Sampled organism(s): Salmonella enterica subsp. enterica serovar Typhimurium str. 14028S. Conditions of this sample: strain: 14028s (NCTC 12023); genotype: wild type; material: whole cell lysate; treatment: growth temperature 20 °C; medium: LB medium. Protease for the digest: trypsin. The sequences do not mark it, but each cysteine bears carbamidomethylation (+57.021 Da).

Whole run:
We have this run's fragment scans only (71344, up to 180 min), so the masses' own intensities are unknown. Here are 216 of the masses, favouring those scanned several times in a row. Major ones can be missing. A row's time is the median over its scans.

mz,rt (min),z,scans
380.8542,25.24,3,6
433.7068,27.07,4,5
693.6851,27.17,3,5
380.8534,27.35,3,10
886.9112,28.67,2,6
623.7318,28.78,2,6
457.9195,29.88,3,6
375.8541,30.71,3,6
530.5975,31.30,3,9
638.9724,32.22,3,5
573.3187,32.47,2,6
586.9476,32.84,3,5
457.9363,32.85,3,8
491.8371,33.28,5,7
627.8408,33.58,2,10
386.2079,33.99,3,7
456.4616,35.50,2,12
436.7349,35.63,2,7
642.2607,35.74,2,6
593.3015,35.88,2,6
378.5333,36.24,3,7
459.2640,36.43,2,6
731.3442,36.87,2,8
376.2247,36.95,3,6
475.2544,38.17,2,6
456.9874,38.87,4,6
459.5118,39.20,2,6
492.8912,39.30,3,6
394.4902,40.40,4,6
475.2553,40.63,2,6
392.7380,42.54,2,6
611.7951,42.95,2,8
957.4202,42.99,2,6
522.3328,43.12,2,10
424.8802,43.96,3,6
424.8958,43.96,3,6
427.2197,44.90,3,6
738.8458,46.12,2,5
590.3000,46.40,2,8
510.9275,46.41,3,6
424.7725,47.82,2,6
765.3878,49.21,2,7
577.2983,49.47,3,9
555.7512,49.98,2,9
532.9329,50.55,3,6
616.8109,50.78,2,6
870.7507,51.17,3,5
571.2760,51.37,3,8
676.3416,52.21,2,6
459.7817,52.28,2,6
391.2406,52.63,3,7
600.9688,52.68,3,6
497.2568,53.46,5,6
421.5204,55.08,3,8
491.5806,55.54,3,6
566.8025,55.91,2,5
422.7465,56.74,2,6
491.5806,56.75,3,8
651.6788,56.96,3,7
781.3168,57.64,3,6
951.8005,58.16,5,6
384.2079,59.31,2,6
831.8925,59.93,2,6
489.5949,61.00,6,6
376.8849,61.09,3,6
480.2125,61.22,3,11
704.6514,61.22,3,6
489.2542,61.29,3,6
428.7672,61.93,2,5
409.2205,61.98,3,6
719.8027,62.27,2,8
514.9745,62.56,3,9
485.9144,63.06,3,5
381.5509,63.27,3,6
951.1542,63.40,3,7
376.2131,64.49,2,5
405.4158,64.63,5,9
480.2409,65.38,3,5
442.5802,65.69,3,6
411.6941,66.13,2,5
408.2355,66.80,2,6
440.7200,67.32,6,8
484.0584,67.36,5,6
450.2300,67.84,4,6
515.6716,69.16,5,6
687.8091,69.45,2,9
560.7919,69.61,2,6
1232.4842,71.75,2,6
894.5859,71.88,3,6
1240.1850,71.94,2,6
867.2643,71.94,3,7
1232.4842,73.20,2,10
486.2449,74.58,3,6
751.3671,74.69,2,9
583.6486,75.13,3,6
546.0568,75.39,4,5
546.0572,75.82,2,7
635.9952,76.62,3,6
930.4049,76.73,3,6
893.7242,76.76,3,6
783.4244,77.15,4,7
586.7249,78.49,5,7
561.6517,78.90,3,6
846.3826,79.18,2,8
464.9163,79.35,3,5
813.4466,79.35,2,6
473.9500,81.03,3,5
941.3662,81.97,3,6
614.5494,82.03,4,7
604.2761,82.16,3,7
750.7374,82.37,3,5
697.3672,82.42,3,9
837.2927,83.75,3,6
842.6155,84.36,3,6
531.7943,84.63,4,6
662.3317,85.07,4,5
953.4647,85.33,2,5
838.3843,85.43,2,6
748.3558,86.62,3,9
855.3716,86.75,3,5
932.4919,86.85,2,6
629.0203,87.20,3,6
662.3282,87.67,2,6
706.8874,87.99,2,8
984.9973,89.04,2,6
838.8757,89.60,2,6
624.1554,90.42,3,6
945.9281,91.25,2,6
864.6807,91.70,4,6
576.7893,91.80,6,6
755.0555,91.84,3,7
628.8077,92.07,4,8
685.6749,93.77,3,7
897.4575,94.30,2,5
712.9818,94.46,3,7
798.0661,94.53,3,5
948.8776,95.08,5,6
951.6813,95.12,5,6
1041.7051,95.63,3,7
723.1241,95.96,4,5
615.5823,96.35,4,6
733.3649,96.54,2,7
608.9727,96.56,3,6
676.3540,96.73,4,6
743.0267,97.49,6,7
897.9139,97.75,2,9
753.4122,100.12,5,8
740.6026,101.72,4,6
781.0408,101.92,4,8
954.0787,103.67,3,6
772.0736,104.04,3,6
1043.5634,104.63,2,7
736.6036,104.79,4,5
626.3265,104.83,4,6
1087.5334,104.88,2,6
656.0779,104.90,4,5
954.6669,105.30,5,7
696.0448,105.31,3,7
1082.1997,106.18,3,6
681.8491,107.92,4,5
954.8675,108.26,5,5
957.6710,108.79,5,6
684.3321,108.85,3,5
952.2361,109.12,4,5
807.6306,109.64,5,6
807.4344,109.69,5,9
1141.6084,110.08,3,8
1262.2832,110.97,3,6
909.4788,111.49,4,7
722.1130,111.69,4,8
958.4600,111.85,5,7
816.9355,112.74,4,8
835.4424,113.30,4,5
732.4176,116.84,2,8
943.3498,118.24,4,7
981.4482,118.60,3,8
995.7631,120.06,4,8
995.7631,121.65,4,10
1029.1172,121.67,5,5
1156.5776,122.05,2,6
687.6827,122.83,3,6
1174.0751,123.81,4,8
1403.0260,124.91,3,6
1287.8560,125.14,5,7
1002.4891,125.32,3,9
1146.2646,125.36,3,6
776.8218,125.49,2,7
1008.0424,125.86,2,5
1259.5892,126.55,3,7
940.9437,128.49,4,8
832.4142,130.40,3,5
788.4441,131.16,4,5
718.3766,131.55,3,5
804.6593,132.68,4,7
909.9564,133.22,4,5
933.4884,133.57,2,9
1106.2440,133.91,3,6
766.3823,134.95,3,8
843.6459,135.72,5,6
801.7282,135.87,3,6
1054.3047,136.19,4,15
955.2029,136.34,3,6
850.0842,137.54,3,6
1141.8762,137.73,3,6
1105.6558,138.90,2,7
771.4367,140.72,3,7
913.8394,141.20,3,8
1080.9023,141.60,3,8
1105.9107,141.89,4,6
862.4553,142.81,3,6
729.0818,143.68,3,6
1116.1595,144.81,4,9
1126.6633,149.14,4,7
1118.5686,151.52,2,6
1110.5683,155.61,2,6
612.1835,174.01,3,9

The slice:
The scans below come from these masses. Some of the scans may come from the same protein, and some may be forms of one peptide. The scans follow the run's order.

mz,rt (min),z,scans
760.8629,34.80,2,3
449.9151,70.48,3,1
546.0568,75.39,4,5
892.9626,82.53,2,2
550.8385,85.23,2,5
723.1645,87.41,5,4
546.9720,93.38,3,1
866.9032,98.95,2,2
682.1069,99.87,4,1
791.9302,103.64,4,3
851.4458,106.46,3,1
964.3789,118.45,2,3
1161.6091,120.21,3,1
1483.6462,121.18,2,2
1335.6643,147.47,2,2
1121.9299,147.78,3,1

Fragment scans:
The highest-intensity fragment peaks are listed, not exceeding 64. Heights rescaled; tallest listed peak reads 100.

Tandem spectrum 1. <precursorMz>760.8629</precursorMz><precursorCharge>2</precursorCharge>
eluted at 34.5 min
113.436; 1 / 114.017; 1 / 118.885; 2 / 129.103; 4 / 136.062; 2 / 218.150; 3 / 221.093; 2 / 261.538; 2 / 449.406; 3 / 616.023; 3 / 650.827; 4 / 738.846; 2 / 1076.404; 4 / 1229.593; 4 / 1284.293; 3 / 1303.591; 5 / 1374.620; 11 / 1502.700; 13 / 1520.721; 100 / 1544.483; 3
Peak assignments: y2 at 218.15, b10 at 1303.59, b11 at 1374.62, y1-H2O at 129.10, parent at 1520.72
Peptide: KTDQQLHEYCAK
Confidence in the match: possible, 60%
Other contenders: none
Protein: Oxidoreductase (yihU_2, A0A379UZ88), if the peptide is right

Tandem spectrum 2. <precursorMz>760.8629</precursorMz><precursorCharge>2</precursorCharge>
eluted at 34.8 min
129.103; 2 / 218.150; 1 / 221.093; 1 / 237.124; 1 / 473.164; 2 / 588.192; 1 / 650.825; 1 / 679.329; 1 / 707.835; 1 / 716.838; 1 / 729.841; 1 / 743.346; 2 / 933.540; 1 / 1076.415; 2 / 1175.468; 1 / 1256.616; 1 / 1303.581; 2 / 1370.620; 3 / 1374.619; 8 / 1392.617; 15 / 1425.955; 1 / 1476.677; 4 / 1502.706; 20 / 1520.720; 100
Peak assignments: y2 at 218.15, y11 at 1392.62, b10 at 1303.58, b11 at 1374.62, y1-H2O at 129.10, parent at 1520.72
Peptide: KTDQQLHEYCAK
Confidence in the match: probable, 90%
Other contenders: none
Protein: Oxidoreductase (yihU_2, A0A379UZ88)

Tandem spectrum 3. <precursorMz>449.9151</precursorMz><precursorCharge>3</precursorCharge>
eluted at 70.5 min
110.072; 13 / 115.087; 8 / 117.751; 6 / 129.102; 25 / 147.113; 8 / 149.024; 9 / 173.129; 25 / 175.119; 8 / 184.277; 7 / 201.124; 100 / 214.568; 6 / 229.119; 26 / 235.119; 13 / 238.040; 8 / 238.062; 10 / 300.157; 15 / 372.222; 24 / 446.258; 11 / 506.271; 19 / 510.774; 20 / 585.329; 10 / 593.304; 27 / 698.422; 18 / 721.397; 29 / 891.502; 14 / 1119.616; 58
Peak assignments: y1 at 175.12, y4 at 506.27, y5 at 593.30, y6 at 721.40, y8 at 891.50, y8++ at 446.26, y9++ at 510.77, y10 at 1119.62, b2 at 229.12, a2 at 201.12, internal-VEA at 300.16
Peptide: DIVEAVKSPAYR
Confidence in the match: confident, 99%
Other contenders: none
Protein: Metal ABC transporter substrate-binding protein (JG555_15695, A0A7T8J8Q5)

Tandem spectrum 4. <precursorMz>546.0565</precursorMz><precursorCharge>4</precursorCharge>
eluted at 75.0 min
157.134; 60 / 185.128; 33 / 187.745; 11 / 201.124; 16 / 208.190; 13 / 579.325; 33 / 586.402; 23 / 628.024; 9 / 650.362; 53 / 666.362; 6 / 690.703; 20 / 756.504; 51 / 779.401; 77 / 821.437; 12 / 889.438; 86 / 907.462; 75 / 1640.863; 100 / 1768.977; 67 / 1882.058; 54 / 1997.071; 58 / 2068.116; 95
Peak assignments: y5 at 586.40, y7 at 756.50, y15 at 1640.86, y16 at 1768.98, y17 at 1882.06, y17+++ at 628.02, y18 at 1997.07, y18+++ at 666.36, y19 at 2068.12, b2 at 185.13, a2 at 157.13
Peptide: IADLKGQNEDQNVGIKVALR
Confidence in the match: probable, 90%
Other contenders: none
Protein: Chaperonin GroEL (groEL, P0A1D3)

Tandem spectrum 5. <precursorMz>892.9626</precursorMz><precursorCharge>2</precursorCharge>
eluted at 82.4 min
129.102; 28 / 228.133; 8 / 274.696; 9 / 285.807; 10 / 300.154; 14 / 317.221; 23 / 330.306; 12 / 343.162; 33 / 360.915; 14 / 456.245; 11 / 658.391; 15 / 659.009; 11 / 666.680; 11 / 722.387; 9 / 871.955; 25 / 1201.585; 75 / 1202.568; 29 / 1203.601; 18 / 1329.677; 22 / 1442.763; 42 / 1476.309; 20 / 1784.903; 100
Peak assignments: y3 at 317.22, y6 at 658.39, y11 at 1201.59, y12 at 1329.68, y13 at 1442.76, b2 at 228.13, b3 at 343.16, b4 at 456.25, a1 at 129.10, internal-ADL at 300.15
Peptide: (carb)-IADLKGQNEDQNVGIK
Confidence in the match: unlikely, 35%
Other contenders: none
Protein: Chaperonin GroEL (groEL, P0A1D3), if the peptide is right

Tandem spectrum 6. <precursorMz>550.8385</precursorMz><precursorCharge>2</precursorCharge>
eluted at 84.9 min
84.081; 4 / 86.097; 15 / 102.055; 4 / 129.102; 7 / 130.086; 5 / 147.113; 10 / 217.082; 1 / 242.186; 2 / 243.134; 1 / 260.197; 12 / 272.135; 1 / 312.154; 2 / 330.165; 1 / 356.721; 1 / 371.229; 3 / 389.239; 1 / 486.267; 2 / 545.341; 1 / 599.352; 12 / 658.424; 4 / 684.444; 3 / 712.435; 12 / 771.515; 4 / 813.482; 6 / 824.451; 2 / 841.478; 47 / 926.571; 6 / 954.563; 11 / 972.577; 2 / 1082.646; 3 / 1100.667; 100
Peak assignments: y1 at 147.11, y2 at 260.20, y3 at 389.24, y8 at 972.58, b2 at 242.19, b6 at 712.44, b6++ at 356.72, b7 at 841.48, b8 at 954.56, y1-H2O at 129.10, y1-NH3 at 130.09, y3-H2O at 371.23, b7-NH3 at 824.45, a6 at 684.44, a7 at 813.48, a8 at 926.57, parent at 1100.67, internal-EL at 243.13, imm K-NH3 at 84.08, imm L/I at 86.10, imm E at 102.06
Peptide: KIKNLDELK
Confidence in the match: probable, 85%
Other contenders: none
Protein: Metal ABC transporter substrate-binding protein (JG555_15695, A0A7T8J8Q5)

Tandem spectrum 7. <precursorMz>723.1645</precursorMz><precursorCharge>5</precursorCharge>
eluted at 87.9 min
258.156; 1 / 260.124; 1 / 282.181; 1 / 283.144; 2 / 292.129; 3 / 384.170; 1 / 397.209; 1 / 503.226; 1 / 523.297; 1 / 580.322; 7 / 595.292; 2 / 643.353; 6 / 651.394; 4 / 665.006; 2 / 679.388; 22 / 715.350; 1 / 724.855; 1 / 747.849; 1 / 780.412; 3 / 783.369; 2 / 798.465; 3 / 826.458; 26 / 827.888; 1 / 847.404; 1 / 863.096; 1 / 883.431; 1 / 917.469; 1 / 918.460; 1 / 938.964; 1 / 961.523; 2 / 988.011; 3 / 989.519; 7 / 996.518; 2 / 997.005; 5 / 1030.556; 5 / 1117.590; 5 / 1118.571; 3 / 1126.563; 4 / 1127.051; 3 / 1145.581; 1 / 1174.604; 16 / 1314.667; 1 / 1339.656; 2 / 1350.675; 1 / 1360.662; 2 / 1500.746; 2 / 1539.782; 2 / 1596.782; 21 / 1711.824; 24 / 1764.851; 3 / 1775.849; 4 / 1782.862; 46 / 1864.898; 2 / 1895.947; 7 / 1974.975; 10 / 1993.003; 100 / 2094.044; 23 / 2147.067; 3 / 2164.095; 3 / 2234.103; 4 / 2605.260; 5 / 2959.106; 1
Peak assignments: none
Peptide: not identified

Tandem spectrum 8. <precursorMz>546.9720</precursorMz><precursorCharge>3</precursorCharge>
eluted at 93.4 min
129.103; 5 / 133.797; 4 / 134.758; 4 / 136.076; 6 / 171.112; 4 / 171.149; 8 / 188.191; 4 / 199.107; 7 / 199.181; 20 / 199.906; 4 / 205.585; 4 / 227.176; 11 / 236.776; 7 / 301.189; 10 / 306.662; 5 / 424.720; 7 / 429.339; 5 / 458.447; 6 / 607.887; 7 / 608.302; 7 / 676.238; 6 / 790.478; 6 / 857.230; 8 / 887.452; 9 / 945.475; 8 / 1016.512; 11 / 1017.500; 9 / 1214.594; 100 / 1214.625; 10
Peak assignments: y8 at 945.48, y9 at 1016.51, y11 at 1214.59, b2 at 227.18, y1-H2O at 129.10, a2 at 199.18, internal-PT-CO at 171.11, internal-PT at 199.11, imm Y at 136.08
Peptide: LIVVPTAGMGFYSRK
Confidence in the match: probable, 90%
Other contenders: none
Protein: Metal ABC transporter substrate-binding protein (JG555_15695, A0A7T8J8Q5)

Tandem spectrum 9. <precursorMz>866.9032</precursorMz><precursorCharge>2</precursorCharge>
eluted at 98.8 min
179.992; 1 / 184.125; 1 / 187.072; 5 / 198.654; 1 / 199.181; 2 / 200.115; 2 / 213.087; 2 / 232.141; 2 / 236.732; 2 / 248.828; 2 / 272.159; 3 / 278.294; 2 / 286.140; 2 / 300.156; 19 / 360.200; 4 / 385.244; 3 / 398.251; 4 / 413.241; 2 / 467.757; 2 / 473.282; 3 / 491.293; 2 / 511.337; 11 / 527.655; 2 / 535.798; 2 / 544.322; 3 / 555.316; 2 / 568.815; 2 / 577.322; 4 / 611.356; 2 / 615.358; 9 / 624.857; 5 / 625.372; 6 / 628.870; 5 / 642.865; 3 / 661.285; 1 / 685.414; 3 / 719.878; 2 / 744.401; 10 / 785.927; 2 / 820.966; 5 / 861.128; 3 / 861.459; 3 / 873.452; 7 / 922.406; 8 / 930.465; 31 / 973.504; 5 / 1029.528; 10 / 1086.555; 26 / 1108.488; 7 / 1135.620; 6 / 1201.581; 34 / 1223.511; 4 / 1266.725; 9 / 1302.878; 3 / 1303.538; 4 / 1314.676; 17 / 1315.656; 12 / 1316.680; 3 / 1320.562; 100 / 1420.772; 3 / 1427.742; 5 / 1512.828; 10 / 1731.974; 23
Peak assignments: y8 at 922.41, y9 at 1108.49, y10 at 1223.51, y11 at 1320.56, b2 at 187.07, b3 at 300.16, b4 at 413.24, y11-NH3 at 1303.54, a3 at 272.16, a4 at 385.24
Peptide: GELLPDWGQECVSSR
Confidence in the match: probable, 90%
Other contenders: none
Protein: Endoglucanase (bcsZ, Q8ZLB7)

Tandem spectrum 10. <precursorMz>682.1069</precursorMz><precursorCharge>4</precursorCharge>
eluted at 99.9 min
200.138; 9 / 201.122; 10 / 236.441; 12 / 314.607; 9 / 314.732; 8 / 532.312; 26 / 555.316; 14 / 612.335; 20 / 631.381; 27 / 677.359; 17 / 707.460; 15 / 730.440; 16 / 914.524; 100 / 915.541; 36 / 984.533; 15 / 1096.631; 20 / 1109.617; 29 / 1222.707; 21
Peak assignments: y5 at 532.31, y6 at 631.38, y7 at 730.44, y9 at 914.52, b10 at 1109.62, b10++ at 555.32, b11 at 1222.71, internal-PLRQIV at 707.46
Peptide: AMEAPLRQIVLNCGEEPSVVANTVK
Confidence in the match: probable, 90%
Other contenders: none
Protein: Chaperonin GroEL (groEL, P0A1D3)

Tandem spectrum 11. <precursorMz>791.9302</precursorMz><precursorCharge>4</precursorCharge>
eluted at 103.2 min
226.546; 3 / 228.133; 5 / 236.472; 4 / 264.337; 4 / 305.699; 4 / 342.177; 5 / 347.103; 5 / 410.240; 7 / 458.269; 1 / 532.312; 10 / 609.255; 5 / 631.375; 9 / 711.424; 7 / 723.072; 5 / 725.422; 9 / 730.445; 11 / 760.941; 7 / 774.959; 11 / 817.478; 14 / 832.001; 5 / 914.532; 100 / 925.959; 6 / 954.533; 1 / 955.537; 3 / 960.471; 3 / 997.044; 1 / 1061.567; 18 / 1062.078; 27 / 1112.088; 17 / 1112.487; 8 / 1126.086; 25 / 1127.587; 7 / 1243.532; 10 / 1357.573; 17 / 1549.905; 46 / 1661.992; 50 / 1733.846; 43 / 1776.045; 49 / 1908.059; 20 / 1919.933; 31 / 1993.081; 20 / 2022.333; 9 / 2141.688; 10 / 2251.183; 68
Compared with scan 10, this peptide measures about 439.29 Da heavier. Recurring here: scan 10's y5, y6, y7 and y9. Moved by the same mass, divided by the ion's charge: scan 10's b10++ to 774.96 (b14++ here), b11 to 1661.99 (b15 here).
Peak assignments: y5 at 532.31, y6 at 631.38, y7 at 730.45, y8 at 817.48, y9 at 914.53, b13++ at 725.42, b14++ at 774.96, b15 at 1661.99, b16 at 1776.05, b18 at 1993.08, b18++ at 997.04, b19++ at 1061.57, b20 at 2251.18, b20++ at 1126.09, internal-CGE at 347.10, b19++ M+1 at 1062.08
Peptide: VALRAMEAPLRQIVLNCGEEPSVVANTVK
Confidence in the match: probable, 90%
Other contenders: none
Protein: Chaperonin GroEL (groEL, P0A1D3)
Likely interfering peptide: NLNMNFELSDEMK [z=2] - b2 at 228.13, b3 at 342.18, y5 at 609.26, y9 at 1112.49, y10 at 1243.53, y11 at 1357.57

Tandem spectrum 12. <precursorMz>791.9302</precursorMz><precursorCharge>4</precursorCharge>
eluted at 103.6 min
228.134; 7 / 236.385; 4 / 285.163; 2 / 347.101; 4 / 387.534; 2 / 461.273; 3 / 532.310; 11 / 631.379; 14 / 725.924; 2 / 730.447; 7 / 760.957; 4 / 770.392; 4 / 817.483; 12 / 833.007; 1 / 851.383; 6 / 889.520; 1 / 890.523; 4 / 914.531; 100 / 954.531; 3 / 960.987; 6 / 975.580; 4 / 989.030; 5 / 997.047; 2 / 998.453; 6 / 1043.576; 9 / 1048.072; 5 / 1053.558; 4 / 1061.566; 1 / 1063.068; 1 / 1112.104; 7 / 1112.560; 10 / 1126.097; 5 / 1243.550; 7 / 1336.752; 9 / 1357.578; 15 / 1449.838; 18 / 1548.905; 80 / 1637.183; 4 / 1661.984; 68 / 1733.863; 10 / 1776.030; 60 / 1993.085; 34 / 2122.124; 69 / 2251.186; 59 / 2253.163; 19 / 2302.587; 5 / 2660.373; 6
Same precursor as scan 11 and at about the same time. Recurring here: scan 11's b19++, b20, b20++, y5, y6, y7, y8 and y9.
Peak assignments: y4 at 461.27, y5 at 532.31, y6 at 631.38, y7 at 730.45, y8 at 817.48, y9 at 914.53, y10 at 1043.58, b12 at 1336.75, b13 at 1449.84, b14 at 1548.91, b15 at 1661.98, b16 at 1776.03, b18 at 1993.09, b18++ at 997.05, b19 at 2122.12, b19++ at 1061.57, b20 at 2251.19, b20++ at 1126.10, internal-LN at 228.13, internal-CGE at 347.10
Peptide: VALRAMEAPLRQIVLNCGEEPSVVANTVK
Confidence in the match: probable, 90%
Other contenders: none
Protein: Chaperonin GroEL (groEL, P0A1D3)

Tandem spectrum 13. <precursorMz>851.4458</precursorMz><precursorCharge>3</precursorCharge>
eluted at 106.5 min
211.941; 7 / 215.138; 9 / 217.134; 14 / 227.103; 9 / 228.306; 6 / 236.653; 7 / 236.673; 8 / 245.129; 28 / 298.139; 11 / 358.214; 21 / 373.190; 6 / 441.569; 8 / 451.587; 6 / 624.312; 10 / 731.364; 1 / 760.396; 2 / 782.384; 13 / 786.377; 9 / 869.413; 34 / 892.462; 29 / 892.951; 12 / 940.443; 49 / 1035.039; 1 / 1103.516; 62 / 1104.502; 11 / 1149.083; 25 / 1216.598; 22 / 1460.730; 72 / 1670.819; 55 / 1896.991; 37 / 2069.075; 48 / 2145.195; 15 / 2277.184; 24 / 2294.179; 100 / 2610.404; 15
Peak assignments: y14++ at 786.38, y15 at 1670.82, y16++ at 892.46, y17 at 1896.99, y19 at 2069.08, y19++ at 1035.04, internal-PEA at 298.14
Peptide: SAVPEATLIVDANESWRPEGLAAR
Confidence in the match: possible, 60%
Other contenders: none
Protein: Dipeptide epimerase (ycjG, A0A0F6B1W0), if the peptide is right
Likely interfering peptide: EIPFLYASSAATYGGR [z=2] - y6 at 624.31, y9 at 869.41, y10 at 940.44, y11 at 1103.52, y12 at 1216.60

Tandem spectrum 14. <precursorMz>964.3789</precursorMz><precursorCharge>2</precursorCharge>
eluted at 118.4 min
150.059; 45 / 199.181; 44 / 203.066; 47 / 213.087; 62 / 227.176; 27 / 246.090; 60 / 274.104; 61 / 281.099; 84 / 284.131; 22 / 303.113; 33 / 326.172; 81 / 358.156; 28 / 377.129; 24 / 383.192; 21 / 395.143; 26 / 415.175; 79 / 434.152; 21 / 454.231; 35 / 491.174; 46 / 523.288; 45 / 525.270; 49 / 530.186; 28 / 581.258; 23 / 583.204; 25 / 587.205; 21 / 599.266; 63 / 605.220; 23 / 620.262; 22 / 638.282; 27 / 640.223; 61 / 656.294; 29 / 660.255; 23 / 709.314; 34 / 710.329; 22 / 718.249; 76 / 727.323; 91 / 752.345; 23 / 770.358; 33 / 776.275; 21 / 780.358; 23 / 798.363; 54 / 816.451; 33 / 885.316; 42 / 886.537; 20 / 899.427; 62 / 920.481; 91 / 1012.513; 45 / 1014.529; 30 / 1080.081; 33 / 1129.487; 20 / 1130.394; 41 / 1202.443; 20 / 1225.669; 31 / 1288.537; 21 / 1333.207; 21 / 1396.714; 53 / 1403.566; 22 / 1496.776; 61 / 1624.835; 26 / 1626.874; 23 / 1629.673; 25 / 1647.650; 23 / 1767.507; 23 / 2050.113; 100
Peak assignments: y1 at 150.06, y2 at 281.10, y4 at 395.14, y6 at 583.20, y7 at 640.22, y10 at 885.32, y13 at 1130.39, b2 at 203.07, b3 at 274.10, b6 at 599.27, b7 at 656.29, b8 at 727.32, b9 at 798.36, b15 at 1288.54, b20 at 1647.65, y4-H2O at 377.13, b6-H2O at 581.26, b7-H2O at 638.28, b8-H2O at 709.31, b9-H2O at 780.36, internal-GGM at 246.09, internal-GGMG at 303.11, internal-PDL at 326.17, internal-PDLG at 383.19, internal-PDLGA at 454.23, internal-PDLGAA at 525.27
Peptide: SDAPDLGAAGGMGGMGGMGGMM
Confidence in the match: confident, 99%
Other contenders: none
Protein: Chaperonin GroEL (groEL, P0A1D3)
Likely interfering peptide: ILDNGTVQPLDVKVGDIVIFNDGYGVK [z=3] - b2 at 227.18, y5 at 523.29, y8 at 899.43, y9 at 1012.51, y13 at 1396.71

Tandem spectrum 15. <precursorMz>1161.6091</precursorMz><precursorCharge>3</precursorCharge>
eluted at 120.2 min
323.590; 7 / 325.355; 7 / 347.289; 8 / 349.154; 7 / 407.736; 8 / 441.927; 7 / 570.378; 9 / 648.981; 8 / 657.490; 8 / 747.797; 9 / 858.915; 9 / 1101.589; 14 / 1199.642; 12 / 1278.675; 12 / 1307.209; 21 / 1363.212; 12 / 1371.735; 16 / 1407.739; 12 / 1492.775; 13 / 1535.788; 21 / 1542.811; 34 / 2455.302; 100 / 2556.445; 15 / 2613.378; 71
Peak assignments: y13 at 1542.81, y20++ at 1101.59, y22++ at 1199.64, y23 at 2455.30, y24++ at 1278.68, y25 at 2613.38, y25++ at 1307.21, y30++ at 1535.79
Peptide: VDVVSGNAQGTGPVGFSAALLPFLQNRDAQAVQR
Confidence in the match: possible, 60%
Other contenders: none
Protein: Endoglucanase (bcsZ, Q8ZLB7), if the peptide is right

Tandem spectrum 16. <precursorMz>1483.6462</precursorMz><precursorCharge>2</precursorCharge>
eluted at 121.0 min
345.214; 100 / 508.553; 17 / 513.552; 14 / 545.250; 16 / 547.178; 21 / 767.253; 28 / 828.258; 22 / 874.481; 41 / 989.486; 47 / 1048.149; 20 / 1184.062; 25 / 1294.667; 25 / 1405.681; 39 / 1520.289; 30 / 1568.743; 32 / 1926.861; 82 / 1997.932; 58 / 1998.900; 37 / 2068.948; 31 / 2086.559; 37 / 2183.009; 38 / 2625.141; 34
Peak assignments: y3 at 345.21, y8 at 874.48, y9 at 989.49, y17 at 1926.86, y18 at 1997.93, y19 at 2068.95, y20 at 2183.01, b6-NH3 at 547.18, b8-NH3 at 767.25
Peptide: GGDGNYGYNAATEEYGNMIDMGILDPTK
Confidence in the match: probable, 90%
Other contenders: none
Protein: Chaperonin GroEL (groEL, P0A1D3)

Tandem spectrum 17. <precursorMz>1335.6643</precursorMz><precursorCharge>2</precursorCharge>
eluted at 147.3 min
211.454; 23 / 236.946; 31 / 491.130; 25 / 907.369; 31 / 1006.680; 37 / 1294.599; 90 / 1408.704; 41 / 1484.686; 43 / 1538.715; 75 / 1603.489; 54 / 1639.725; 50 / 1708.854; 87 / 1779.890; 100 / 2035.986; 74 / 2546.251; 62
Peak assignments: y11 at 1294.60, y13 at 1538.72, y15 at 1708.85, y16 at 1779.89
Peptide: SALQYAASVAGLMITTECMVTDLPK
Confidence in the match: possible, 60%
Other contenders: none
Protein: Chaperonin GroEL (groEL, P0A1D3), if the peptide is right

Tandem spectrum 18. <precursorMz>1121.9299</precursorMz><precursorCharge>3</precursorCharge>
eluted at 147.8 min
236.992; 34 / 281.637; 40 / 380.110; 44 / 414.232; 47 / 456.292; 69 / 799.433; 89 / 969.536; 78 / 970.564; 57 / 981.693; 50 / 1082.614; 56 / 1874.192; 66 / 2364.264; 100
Peak assignments: y4 at 456.29, y7 at 799.43, y9 at 969.54, y10 at 1082.61, b5 at 414.23
Peptide: AISAALPLMPQVSFADLDGPTWLAVDVEPALR
Confidence in the match: possible, 60%
Other contenders: none
Protein: Dipeptide epimerase (ycjG, A0A0F6B1W0), if the peptide is right

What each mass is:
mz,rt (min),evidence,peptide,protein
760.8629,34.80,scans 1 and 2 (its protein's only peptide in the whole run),KTDQQLHEYCAK,Oxidoreductase (A0A379UZ88) (rests on one peptide)
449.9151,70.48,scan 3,DIVEAVKSPAYR,Metal ABC transporter substrate-binding protein (A0A7T8J8Q5)
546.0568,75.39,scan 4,IADLKGQNEDQNVGIKVALR,groEL
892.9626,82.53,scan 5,(carb)-IADLKGQNEDQNVGIK (only a guess),"groEL, if the peptide is right"
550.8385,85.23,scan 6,KIKNLDELK,Metal ABC transporter substrate-binding protein (A0A7T8J8Q5)
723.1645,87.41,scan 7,not assigned,-
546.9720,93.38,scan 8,LIVVPTAGMGFYSRK,Metal ABC transporter substrate-binding protein (A0A7T8J8Q5)
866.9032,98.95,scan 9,GELLPDWGQECVSSR,bcsZ
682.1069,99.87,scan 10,AMEAPLRQIVLNCGEEPSVVANTVK,groEL
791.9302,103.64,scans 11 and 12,VALRAMEAPLRQIVLNCGEEPSVVANTVK,groEL
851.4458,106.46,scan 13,SAVPEATLIVDANESWRPEGLAAR (uncertain),"ycjG, if the peptide is right"
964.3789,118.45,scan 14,SDAPDLGAAGGMGGMGGMGGMM,groEL
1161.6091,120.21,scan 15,VDVVSGNAQGTGPVGFSAALLPFLQNRDAQAVQR (uncertain),"bcsZ, if the peptide is right"
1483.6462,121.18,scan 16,GGDGNYGYNAATEEYGNMIDMGILDPTK,groEL
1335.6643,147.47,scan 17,SALQYAASVAGLMITTECMVTDLPK (uncertain),"groEL, if the peptide is right"
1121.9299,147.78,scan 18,AISAALPLMPQVSFADLDGPTWLAVDVEPALR (uncertain),"ycjG, if the peptide is right"

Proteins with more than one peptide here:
- Scans 3, 6 and 8: 3 peptides of Metal ABC transporter substrate-binding protein (JG555_15695, A0A7T8J8Q5). These scans cover residues 105-127 and 242-253 of its 276 residues.
- Scans 4, 10, 11, 12, 14 and 16: 5 peptides of Chaperonin GroEL (groEL, P0A1D3). These scans cover residues 426-498 and 527-548 of its 548 residues. Scans 5 and 17 may belong here too.